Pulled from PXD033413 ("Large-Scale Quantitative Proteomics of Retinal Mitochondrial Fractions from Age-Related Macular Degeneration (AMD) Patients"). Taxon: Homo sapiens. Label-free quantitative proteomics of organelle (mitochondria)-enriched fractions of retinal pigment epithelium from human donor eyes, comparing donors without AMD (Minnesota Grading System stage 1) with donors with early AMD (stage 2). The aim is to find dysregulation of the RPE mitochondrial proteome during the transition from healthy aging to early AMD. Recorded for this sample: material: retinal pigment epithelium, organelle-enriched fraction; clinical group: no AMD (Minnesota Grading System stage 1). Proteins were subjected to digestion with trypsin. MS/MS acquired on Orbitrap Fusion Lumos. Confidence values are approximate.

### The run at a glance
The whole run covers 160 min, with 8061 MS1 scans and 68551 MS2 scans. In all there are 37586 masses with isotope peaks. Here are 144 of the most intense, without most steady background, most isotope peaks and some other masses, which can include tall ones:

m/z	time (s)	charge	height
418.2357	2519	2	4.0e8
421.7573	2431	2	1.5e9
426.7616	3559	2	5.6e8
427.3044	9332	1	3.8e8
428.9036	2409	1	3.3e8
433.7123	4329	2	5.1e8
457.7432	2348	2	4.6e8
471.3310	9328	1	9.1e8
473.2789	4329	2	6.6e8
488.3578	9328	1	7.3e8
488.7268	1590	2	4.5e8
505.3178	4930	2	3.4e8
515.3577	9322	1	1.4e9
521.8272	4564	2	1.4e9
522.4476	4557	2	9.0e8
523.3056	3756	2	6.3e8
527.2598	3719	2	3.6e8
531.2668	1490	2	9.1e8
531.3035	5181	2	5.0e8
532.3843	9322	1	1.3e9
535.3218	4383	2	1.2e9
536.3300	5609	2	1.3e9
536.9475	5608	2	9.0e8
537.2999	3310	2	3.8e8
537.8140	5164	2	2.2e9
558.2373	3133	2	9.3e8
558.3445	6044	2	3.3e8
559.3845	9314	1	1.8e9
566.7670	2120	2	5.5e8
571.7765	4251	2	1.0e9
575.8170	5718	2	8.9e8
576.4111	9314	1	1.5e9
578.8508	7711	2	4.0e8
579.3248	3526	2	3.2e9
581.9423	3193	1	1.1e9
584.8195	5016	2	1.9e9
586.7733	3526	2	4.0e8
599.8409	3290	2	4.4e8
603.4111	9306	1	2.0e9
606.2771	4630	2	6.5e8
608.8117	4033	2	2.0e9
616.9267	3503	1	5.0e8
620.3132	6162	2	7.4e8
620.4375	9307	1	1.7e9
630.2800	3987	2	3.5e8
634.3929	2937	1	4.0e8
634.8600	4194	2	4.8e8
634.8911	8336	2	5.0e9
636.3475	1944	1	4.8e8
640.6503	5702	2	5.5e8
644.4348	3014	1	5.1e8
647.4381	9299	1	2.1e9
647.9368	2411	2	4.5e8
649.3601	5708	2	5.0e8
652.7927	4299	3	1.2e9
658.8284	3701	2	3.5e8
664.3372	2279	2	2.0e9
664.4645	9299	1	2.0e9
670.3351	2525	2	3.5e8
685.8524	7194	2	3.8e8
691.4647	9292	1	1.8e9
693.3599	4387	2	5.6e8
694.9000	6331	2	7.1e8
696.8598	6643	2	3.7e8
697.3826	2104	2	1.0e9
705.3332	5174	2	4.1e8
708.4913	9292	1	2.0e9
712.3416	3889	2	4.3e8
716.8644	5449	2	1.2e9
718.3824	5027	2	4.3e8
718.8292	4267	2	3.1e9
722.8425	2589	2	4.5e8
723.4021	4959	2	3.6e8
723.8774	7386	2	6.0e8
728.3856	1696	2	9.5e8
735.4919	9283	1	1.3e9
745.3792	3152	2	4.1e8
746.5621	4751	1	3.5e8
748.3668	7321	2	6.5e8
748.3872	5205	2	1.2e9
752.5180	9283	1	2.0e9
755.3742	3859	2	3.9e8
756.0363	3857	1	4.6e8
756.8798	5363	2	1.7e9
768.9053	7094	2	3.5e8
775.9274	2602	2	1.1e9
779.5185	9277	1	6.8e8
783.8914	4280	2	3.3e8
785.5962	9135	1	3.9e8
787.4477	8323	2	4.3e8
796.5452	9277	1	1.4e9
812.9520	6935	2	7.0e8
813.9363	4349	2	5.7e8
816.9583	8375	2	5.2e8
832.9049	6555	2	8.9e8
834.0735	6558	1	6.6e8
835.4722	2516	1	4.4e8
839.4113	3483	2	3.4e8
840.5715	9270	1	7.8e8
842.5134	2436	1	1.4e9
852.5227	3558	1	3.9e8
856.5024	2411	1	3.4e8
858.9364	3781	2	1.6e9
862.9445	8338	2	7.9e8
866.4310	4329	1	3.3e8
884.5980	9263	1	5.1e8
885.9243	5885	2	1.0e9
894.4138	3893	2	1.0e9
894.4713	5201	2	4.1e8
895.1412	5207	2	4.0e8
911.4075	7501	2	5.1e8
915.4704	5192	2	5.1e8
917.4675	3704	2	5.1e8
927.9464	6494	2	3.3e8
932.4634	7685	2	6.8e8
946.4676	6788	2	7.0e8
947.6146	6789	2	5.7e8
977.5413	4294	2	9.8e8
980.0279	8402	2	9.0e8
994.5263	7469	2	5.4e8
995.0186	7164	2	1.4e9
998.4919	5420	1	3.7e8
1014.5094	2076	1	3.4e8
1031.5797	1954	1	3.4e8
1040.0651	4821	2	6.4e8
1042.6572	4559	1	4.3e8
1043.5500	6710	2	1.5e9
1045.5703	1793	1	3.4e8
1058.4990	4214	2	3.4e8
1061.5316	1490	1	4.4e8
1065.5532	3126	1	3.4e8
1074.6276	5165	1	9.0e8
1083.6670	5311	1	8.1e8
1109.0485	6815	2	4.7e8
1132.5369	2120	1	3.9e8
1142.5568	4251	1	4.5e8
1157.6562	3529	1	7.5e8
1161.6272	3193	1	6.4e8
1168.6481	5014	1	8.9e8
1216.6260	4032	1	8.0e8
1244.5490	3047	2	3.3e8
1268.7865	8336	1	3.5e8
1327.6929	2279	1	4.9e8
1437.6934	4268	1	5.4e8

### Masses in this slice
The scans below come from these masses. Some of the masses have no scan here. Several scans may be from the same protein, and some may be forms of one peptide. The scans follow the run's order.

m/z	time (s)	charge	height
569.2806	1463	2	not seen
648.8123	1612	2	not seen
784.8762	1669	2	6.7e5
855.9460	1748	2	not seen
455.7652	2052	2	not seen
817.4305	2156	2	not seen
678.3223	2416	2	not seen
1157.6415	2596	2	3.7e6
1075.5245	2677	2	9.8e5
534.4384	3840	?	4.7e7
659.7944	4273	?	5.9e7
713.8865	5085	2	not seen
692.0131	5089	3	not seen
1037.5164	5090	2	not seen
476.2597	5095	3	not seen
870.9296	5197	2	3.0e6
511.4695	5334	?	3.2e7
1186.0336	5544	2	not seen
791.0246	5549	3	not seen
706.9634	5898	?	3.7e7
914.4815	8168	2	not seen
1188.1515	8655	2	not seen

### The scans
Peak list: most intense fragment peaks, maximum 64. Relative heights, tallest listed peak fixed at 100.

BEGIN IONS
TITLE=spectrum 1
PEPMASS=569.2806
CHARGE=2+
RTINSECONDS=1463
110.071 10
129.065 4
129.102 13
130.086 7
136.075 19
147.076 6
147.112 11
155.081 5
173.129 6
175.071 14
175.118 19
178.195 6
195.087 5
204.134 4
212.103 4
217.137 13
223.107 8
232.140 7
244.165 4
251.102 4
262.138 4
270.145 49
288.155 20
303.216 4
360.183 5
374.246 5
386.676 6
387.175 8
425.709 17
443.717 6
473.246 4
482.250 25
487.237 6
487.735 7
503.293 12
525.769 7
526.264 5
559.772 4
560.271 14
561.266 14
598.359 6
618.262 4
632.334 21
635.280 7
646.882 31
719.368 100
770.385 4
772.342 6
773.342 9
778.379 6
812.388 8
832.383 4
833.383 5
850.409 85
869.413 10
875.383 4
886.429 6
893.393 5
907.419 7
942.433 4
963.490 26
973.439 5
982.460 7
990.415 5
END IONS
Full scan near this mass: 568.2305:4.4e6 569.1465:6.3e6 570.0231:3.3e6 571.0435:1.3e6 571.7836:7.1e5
Marked peaks: 175.118 y1; 303.216 y2; 374.246 y3; 503.293 y4; 632.334 y5; 719.368 y6; 360.183 y6^2; 850.409 y7; 425.709 y7^2; 963.490 y8; 482.250 y8^2; 525.769 y9^2; 175.071 b2; 288.155 b3; 833.383 y7-NH3; 473.246 y8-H2O^2; 270.145 b3-H2O; 147.076 a2; 560.271 p-H2O^2
Candidate: SSLMSEEAKR - 0.99
From: Syntaxin-8 (STX8, Q9UNK0)

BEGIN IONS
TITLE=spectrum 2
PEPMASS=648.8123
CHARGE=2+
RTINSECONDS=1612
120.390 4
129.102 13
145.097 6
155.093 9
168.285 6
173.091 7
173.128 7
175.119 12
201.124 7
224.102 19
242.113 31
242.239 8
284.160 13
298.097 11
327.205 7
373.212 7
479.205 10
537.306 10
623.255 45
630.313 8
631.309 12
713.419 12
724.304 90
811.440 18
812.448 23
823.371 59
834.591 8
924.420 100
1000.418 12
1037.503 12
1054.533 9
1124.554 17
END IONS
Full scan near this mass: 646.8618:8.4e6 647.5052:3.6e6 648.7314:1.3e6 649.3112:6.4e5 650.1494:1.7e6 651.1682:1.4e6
Marked peaks: 175.119 y1; 479.205 y4; 623.255 y6; 724.304 y7; 823.371 y8; 924.420 y9; 1037.503 y10; 173.091 b2; 373.212 b4; 242.113 b3-H2O; 145.097 a2; 173.128 int. SI-CO; 201.124 int. SI
Candidate: ATSITVTGSGSC(+57.02)R - 0.99
From: Dystroglycan 1 (DAG1, Q14118)

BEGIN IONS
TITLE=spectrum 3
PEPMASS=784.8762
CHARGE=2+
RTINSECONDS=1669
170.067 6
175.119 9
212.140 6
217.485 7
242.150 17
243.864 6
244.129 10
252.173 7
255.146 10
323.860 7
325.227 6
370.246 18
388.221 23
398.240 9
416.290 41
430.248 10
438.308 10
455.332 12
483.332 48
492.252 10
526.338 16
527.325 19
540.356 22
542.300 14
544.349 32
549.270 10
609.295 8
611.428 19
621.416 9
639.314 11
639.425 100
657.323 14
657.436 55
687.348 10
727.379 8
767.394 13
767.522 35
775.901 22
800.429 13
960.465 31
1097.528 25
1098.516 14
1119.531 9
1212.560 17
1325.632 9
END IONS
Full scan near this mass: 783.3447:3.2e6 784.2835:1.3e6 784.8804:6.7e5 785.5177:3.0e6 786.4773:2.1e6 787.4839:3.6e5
Marked peaks: 175.119 y1; 430.248 y4; 687.348 y6; 800.429 y7; 960.465 y8; 1097.528 y9; 549.270 y9^2; 1212.560 y10; 1325.632 y11; 727.379 y12^2; 244.129 b2; 609.295 b5; 255.146 y2-NH3
Candidate: DKLDHC(+57.02)LQEASPR - 0.99
From: GH3 domain-containing protein (GHDC, Q8N2G8)

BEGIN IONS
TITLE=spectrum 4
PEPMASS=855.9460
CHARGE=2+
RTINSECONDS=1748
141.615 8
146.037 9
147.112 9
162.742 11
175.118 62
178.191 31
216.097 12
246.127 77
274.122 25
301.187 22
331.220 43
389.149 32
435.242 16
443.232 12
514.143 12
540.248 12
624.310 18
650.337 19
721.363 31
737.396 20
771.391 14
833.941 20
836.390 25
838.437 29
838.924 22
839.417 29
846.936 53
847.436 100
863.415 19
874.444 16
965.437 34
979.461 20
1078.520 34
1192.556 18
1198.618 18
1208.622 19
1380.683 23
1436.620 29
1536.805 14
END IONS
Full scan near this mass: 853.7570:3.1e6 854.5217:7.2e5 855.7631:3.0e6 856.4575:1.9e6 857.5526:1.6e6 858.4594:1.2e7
Marked peaks: 175.118 y1; 331.220 y2; 624.310 b6; 737.396 b7; 838.437 b8; 1208.622 b11; 1380.683 b13; 1536.805 b14; 1198.618 y10-NH3; 846.936 p-H2O^2; 847.436 p-NH3^2
Candidate: AVSTHQITQLEGDRR - 0.90
From: Syntaxin-8 (STX8, Q9UNK0)
Likely also present: C(+57.02)LDENLEDASQC(+57.02)KK, 2+, precursor 855.38. Ions: 147.112 y1; 274.122 b2; 389.149 b3; 435.242 y3; 721.363 y6; 836.390 y7; 965.437 y8; 1078.520 y9; 1192.556 y10

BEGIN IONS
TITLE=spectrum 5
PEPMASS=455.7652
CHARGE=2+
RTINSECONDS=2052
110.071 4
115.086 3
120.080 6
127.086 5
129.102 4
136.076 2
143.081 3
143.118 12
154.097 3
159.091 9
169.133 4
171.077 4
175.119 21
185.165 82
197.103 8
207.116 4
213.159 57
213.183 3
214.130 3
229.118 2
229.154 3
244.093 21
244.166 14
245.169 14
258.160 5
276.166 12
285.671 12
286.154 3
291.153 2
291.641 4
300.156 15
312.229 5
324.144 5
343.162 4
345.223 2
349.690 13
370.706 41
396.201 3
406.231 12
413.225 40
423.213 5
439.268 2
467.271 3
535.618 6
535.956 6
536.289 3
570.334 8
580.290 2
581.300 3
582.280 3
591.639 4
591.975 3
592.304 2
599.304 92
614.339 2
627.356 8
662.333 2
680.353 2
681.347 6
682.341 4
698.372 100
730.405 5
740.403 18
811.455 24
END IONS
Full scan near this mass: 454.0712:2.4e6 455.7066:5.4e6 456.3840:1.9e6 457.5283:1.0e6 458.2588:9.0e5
Marked peaks: 175.119 y1; 276.166 y2; 413.225 y3; 599.304 y4; 300.156 y4^2; 698.372 y5; 349.690 y5^2; 811.455 y6; 406.231 y6^2; 213.159 b2; 312.229 b3; 396.201 y3-NH3; 582.280 y4-NH3; 291.153 y4-H2O^2; 291.641 y4-NH3^2; 681.347 y5-NH3; 185.165 a2; 258.160 int. VW-CO; 286.154 int. VW; 324.144 int. WH; 423.213 int. VWH; 110.071 imm H; 159.091 imm W
Candidate: VLVWHTR - 0.99
From: Galactosylgalactosylxylosylprotein 3-beta-glucuronosyltransferase 3 (B3GAT3, O94766) (or a close relative)

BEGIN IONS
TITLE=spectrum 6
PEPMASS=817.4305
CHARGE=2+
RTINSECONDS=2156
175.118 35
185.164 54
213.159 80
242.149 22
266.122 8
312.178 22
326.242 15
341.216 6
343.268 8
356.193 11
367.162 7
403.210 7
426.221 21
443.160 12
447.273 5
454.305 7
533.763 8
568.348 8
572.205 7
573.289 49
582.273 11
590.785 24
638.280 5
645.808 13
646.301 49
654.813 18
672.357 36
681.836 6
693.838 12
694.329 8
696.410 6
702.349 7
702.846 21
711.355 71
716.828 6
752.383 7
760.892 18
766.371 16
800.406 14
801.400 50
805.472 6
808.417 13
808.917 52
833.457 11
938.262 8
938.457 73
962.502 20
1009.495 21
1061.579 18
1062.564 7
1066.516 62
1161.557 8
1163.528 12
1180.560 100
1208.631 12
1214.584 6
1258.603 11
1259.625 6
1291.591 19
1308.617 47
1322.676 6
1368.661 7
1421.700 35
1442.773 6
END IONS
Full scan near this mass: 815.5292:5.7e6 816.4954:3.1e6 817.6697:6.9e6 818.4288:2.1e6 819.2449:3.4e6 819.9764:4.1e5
Marked peaks: 175.118 y1; 312.178 y2; 426.221 y3; 573.289 y4; 672.357 y5; 801.400 y6; 938.457 y7; 1009.495 y8; 1066.516 y9; 533.763 y9^2; 1180.560 y10; 590.785 y10^2; 1308.617 y11; 654.813 y11^2; 1421.700 y12; 711.355 y12^2; 760.892 y13^2; 213.159 b2; 326.242 b3; 454.305 b4; 568.348 b5; 696.410 b7; 833.457 b8; 962.502 b9; 1061.579 b10; 1208.631 b11; 1322.676 b12; 1163.528 y10-NH3; 582.273 y10-NH3^2; 1291.591 y11-NH3; 645.808 y11-H2O^2; 646.301 y11-NH3^2; 702.349 y12-H2O^2; 702.846 y12-NH3^2; 752.383 y13-NH3^2; 185.164 a2; 805.472 a8; 808.417 p-H2O^2; 808.917 p-NH3^2; 242.149 int. LQ; 266.122 int. GAH; 341.216 int. VLQ; 356.193 int. LQN
Candidate: IVLQNGAHEVFNHR - 0.99
From: Quinone oxidoreductase (CRYZ, Q08257)

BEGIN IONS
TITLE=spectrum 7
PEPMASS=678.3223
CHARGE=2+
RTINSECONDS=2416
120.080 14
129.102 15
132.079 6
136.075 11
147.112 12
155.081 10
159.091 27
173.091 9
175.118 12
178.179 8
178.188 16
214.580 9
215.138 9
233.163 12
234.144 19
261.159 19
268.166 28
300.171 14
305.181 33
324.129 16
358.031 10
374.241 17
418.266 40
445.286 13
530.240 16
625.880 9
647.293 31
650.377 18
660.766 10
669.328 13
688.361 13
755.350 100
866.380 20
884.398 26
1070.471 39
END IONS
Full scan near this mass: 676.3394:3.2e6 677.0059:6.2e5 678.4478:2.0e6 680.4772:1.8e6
Marked peaks: 147.112 y1; 530.240 y4; 755.350 y6; 884.398 y7; 1070.471 y8; 173.091 b2; 129.102 y1-H2O; 866.380 y7-H2O; 155.081 b2-H2O; 268.166 b3-H2O; 669.328 p-H2O^2; 215.138 int. TI; 300.171 int. IW; 159.091 imm W
Candidate: ATIWEPQHMDK - 0.99
From: Protein EFR3 homolog A (EFR3A, Q14156)

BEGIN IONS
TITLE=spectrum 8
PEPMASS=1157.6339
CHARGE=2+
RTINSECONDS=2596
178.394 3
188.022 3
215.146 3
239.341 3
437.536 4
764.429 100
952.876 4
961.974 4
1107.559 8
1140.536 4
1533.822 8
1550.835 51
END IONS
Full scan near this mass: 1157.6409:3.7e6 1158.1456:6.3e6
Marked peaks: 1550.835 y14; 764.429 b7; 1533.822 y14-NH3
Candidate: TILEGHLGVTKELLAFQTSEK - 0.25
From: Ubiquitin carboxyl-terminal hydrolase 9X (USP9X, Q93008), if the peptide is right

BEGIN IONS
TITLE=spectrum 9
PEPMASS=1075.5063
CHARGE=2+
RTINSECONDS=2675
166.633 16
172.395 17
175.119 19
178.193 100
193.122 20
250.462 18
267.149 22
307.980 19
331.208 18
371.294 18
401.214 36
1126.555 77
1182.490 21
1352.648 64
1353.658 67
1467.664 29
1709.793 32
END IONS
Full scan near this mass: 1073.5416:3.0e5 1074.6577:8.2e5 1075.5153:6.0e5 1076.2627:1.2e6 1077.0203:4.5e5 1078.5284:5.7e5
Marked peaks: 175.119 y1; 401.214 y3; 1126.555 y10; 1352.648 y12; 1467.664 y13; 1709.793 y16; 1353.658 y12 isotope
Candidate: GAVNVGGQDPEPGQDLSQPER - 0.90
From: DENN domain-containing protein 2A (DENND2A, Q9ULE3)

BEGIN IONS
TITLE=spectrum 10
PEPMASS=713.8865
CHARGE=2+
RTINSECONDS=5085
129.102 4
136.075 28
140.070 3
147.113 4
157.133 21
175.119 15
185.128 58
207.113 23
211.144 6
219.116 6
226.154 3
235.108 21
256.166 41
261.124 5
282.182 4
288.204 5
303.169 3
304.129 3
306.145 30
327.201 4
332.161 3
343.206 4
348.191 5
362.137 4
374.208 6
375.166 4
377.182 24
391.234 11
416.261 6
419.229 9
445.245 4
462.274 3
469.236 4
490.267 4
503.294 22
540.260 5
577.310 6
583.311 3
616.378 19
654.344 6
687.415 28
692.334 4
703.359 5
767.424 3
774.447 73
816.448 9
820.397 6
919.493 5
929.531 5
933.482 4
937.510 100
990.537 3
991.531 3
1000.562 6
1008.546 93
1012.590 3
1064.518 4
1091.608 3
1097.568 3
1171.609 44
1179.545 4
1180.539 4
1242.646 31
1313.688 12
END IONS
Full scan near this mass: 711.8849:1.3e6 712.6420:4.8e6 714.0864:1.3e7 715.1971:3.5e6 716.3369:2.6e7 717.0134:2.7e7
Marked peaks: 175.119 y1; 288.204 y2; 416.261 y3; 503.294 y4; 616.378 y5; 687.415 y6; 774.447 y7; 937.510 y8; 1008.546 y9; 1171.609 y10; 1242.646 y11; 1313.688 y12; 185.128 b2; 256.166 b3; 419.229 b4; 490.267 b5; 919.493 y8-H2O; 990.537 y9-H2O; 157.133 a2; 391.234 a4; 462.274 a5; 207.113 int. AY-CO; 235.108 int. AY; 306.145 int. AAY; 377.182 int. AAYA; 136.075 imm Y
Candidate: IAAYAYSALSQIR - 0.99
From: Ragulator complex protein LAMTOR1 (LAMTOR1, Q6IAA8)

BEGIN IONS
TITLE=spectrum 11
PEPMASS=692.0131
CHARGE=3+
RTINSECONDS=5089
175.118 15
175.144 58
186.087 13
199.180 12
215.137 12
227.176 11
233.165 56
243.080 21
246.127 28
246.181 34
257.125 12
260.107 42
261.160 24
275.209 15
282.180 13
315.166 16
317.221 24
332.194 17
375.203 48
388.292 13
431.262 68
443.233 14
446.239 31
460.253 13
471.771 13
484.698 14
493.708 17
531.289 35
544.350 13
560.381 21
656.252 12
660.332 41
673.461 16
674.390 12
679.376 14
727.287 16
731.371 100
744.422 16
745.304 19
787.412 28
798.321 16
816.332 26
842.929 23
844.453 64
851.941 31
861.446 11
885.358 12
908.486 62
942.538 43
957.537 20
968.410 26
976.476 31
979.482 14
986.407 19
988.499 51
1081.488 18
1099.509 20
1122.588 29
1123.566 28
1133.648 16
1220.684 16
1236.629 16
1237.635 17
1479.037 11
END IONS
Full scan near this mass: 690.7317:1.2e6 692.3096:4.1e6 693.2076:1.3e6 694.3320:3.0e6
Marked peaks: 332.194 y3; 460.253 y4; 531.289 y5; 660.332 y6; 731.371 y7; 844.453 y8; 957.537 y9; 745.304 b7; 816.332 b8; 315.166 y3-NH3; 656.252 b6-H2O; 727.287 b7-H2O; 798.321 b8-H2O; 885.358 b9-H2O; 986.407 b10-H2O
Candidate: EGTQEEAASTLLLAEAQQGK - 0.90
From: GH3 domain-containing protein (GHDC, Q8N2G8)

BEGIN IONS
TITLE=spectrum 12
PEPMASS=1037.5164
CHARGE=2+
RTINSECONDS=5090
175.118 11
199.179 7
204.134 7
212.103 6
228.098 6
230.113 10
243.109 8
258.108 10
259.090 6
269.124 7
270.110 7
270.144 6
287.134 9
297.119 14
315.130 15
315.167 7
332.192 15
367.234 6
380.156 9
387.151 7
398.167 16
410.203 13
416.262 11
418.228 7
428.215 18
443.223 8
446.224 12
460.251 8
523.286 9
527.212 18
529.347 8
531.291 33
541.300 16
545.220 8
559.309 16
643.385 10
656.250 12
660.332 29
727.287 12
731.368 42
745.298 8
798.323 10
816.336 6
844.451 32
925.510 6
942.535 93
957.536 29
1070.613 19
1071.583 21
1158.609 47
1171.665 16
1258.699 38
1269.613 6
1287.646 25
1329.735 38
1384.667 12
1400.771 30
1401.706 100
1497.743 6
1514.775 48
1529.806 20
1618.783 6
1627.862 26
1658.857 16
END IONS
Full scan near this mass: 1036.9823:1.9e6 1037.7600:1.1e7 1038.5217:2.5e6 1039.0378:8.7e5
The same neutral mass as scan 11, at another charge and at about the same time. Shared peaks include that scan's b8, y3, y4, y5, y6, y7, y8 and y9.
Marked peaks: 204.134 y2; 332.192 y3; 460.251 y4; 531.291 y5; 660.332 y6; 731.368 y7; 844.451 y8; 957.536 y9; 1070.613 y10; 1171.665 y11; 1258.699 y12; 1329.735 y13; 1400.771 y14; 1529.806 y15; 1658.857 y16; 545.220 b5; 745.298 b7; 816.336 b8; 315.167 y3-NH3; 443.223 y4-NH3; 270.110 b3-H2O; 398.167 b4-H2O; 527.212 b5-H2O; 656.250 b6-H2O; 727.287 b7-H2O; 798.323 b8-H2O; 212.103 int. TQ-H2O; 230.113 int. TQ; 258.108 int. QE; 259.090 int. EE; 269.124 int. GTQ-H2O; 287.134 int. GTQ; 387.151 int. QEE
Candidate: EGTQEEAASTLLLAEAQQGK - 0.98
From: GH3 domain-containing protein (GHDC, Q8N2G8)

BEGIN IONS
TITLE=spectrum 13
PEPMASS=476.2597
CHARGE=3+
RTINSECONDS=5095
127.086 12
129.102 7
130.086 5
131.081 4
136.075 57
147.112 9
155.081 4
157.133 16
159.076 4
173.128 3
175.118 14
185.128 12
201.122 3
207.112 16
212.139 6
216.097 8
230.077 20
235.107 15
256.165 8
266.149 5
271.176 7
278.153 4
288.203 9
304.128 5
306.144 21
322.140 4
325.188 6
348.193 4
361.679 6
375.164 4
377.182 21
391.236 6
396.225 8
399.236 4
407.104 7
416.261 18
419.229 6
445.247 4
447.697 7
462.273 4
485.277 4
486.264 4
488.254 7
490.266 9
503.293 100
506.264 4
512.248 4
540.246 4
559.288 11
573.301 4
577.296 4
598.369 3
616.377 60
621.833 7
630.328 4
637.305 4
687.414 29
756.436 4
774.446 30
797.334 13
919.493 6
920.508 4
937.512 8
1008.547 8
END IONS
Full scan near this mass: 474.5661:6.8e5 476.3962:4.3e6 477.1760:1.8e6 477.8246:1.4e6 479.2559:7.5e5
The same neutral mass as scan 10, at another charge and at about the same time. Shared peaks include that scan's y2, y3, y4, y5, y6, y7, y8 and y9.
Marked peaks: 175.118 y1; 288.203 y2; 416.261 y3; 503.293 y4; 616.377 y5; 687.414 y6; 774.446 y7; 937.512 y8; 1008.547 y9; 185.128 b2; 256.165 b3; 419.229 b4; 490.266 b5; 271.176 y2-NH3; 399.236 y3-NH3; 486.264 y4-NH3; 598.369 y5-H2O; 756.436 y7-H2O; 919.493 y8-H2O; 157.133 a2; 391.236 a4; 462.273 a5; 131.081 int. SA-CO; 159.076 int. SA; 173.128 int. LS-CO; 201.122 int. LS; 207.112 int. AY-CO; 216.097 int. SQ; 235.107 int. AY; 304.128 int. AYS-H2O; 306.144 int. AAY; 322.140 int. AYS; 377.182 int. AAYA; 136.075 imm Y
Candidate: IAAYAYSALSQIR - 0.99
From: Ragulator complex protein LAMTOR1 (LAMTOR1, Q6IAA8)

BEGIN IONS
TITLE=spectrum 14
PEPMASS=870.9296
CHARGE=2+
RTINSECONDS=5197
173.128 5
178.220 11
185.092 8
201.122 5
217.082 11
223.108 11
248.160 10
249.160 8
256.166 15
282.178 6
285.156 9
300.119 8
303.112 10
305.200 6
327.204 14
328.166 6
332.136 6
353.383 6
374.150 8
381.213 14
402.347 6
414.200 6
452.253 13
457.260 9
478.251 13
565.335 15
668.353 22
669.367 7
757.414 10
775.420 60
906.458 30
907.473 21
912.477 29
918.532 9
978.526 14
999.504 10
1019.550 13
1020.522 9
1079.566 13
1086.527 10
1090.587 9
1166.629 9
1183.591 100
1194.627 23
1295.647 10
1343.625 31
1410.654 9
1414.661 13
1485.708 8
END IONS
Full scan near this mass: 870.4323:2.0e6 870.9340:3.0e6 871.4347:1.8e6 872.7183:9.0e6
Marked peaks: 668.353 y6; 912.477 y8; 999.504 y9; 1086.527 y10; 1183.591 y11; 1343.625 y12; 1414.661 y13; 1485.708 y14; 256.166 b3; 327.204 b4; 303.112 int. AAC(+57.02)
Candidate: AALAAC(+57.02)PSSPFPPAMPR - 0.99
From: GH3 domain-containing protein (GHDC, Q8N2G8)

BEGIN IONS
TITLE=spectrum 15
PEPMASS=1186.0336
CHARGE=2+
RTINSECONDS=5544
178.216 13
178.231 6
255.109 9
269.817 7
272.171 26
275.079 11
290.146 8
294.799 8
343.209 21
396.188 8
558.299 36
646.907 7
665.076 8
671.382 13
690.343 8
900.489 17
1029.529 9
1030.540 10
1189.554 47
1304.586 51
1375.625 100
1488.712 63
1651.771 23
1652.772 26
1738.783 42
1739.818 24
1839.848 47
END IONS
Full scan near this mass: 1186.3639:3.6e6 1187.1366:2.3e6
Marked peaks: 272.171 y2; 343.209 y3; 558.299 y5; 671.382 y6; 900.489 y8; 1029.529 y9; 1189.554 y10; 1304.586 y11; 1375.625 y12; 1488.712 y13; 1651.771 y14; 1839.848 y16; 255.109 b3-H2O; 275.079 int. NC(+57.02); 1030.540 y9 isotope; 1652.772 y14 isotope
Candidate: GTNC(+57.02)VTSYLADC(+57.02)ETQLSQAPR - 0.99
From: Fatty-acid amide hydrolase 1 (FAAH, O00519)

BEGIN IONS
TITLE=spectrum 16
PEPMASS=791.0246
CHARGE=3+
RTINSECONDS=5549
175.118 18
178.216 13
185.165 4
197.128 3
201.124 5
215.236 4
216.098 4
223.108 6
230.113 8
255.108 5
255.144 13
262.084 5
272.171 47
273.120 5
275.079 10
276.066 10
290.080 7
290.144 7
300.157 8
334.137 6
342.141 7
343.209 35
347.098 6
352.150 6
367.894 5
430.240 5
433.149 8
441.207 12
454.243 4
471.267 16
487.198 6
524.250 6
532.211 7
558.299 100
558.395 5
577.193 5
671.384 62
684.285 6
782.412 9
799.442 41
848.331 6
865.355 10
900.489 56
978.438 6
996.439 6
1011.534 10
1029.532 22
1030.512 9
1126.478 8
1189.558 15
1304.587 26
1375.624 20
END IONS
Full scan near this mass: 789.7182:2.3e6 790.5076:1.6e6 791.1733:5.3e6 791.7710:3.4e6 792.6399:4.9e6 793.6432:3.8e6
Same neutral mass as scan 15, in a different charge state and at about the same time. The peaks in common include that scan's y3, y5, y6, y8, y9, y10, y11 and y12.
Marked peaks: 175.118 y1; 272.171 y2; 343.209 y3; 471.267 y4; 558.299 y5; 671.384 y6; 799.442 y7; 900.489 y8; 1029.532 y9; 1189.558 y10; 1304.587 y11; 1375.624 y12; 273.120 b3; 433.149 b4; 996.439 b9; 255.144 y2-NH3; 454.243 y4-NH3; 782.412 y7-NH3; 255.108 b3-H2O; 865.355 b8-H2O; 978.438 b9-H2O; 201.124 int. VT; 216.098 int. TN; 230.113 int. TQ; 262.084 int. C(+57.02)E-CO; 275.079 int. NC(+57.02); 276.066 int. DC(+57.02); 290.080 int. C(+57.02)E; 300.157 int. LAD; 334.137 int. TSY-H2O; 352.150 int. TSY
Candidate: GTNC(+57.02)VTSYLADC(+57.02)ETQLSQAPR - 0.99
From: Fatty-acid amide hydrolase 1 (FAAH, O00519)

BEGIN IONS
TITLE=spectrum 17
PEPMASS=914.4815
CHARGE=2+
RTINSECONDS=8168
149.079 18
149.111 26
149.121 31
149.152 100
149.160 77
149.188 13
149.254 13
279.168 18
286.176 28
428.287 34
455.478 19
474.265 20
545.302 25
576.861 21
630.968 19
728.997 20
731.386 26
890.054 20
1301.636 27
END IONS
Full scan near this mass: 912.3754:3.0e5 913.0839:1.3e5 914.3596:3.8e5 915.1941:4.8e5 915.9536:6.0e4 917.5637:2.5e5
Marked peaks: 474.265 y5; 545.302 y6; 731.386 y7; 1301.636 y12; 286.176 b3
Candidate: ALTLQDLDNIWAAQAGK - 0.90
From: Ubiquitin carboxyl-terminal hydrolase 9X (USP9X, Q93008) (or a close relative)

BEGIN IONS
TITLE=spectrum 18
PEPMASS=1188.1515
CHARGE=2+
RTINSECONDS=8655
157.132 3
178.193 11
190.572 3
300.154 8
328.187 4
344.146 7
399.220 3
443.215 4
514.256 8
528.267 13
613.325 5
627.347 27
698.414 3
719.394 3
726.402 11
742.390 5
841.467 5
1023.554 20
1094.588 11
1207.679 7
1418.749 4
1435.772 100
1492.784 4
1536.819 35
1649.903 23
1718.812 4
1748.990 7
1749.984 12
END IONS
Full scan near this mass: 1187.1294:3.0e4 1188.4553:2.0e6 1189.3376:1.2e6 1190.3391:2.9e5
Marked peaks: 742.390 y7; 1023.554 y10; 1094.588 y11; 1207.679 y12; 1435.772 y14; 1536.819 y15; 1649.903 y16; 1748.990 y17; 300.154 b3; 528.267 b5; 726.402 b7; 1418.749 y14-NH3; 157.132 a2; 328.187 int. LDV; 344.146 int. DLD; 443.215 int. DLDV; 1749.984 y17 isotope
Candidate: ALDLDVVLTPMLAPALDLNAPGR - 0.90
From: Fatty-acid amide hydrolase 1 (FAAH, O00519)

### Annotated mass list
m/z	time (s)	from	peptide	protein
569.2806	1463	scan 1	SSLMSEEAKR	STX8
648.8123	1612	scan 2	ATSITVTGSGSC(+57.02)R	DAG1
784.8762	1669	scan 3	DKLDHC(+57.02)LQEASPR	GHDC
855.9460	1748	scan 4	AVSTHQITQLEGDRR	STX8
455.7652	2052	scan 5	VLVWHTR	B3GAT3 (or a close relative)
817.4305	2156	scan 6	IVLQNGAHEVFNHR	CRYZ
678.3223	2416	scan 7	ATIWEPQHMDK	EFR3A
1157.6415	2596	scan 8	TILEGHLGVTKELLAFQTSEK (only a guess)	USP9X, if the peptide is right
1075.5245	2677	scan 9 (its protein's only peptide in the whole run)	GAVNVGGQDPEPGQDLSQPER	DENND2A (rests on one peptide)
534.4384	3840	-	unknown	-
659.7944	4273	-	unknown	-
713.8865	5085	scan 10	IAAYAYSALSQIR	LAMTOR1
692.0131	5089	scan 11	EGTQEEAASTLLLAEAQQGK	GHDC
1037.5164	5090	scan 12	EGTQEEAASTLLLAEAQQGK	GHDC
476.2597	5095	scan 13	IAAYAYSALSQIR	LAMTOR1
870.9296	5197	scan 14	AALAAC(+57.02)PSSPFPPAMPR	GHDC
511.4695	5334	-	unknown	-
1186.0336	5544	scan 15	GTNC(+57.02)VTSYLADC(+57.02)ETQLSQAPR	FAAH
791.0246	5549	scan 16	GTNC(+57.02)VTSYLADC(+57.02)ETQLSQAPR	FAAH
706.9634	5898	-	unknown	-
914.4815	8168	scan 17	ALTLQDLDNIWAAQAGK	USP9X (or a close relative)
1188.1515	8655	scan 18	ALDLDVVLTPMLAPALDLNAPGR	FAAH

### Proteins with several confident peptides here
- Scans 1 and 4: 2 peptides of Syntaxin-8 (STX8, Q9UNK0). These scans cover residues 65-79 and 109-118 of its 236 residues.
- Scans 3, 11, 12 and 14: 3 peptides of GH3 domain-containing protein (GHDC, Q8N2G8). These scans cover residues 328-347, 457-469 and 497-513 of its 530 residues.
- Scans 15, 16 and 18: 2 peptides of Fatty-acid amide hydrolase 1 (FAAH, O00519). These scans cover residues 110-130 and 464-486 of its 579 residues.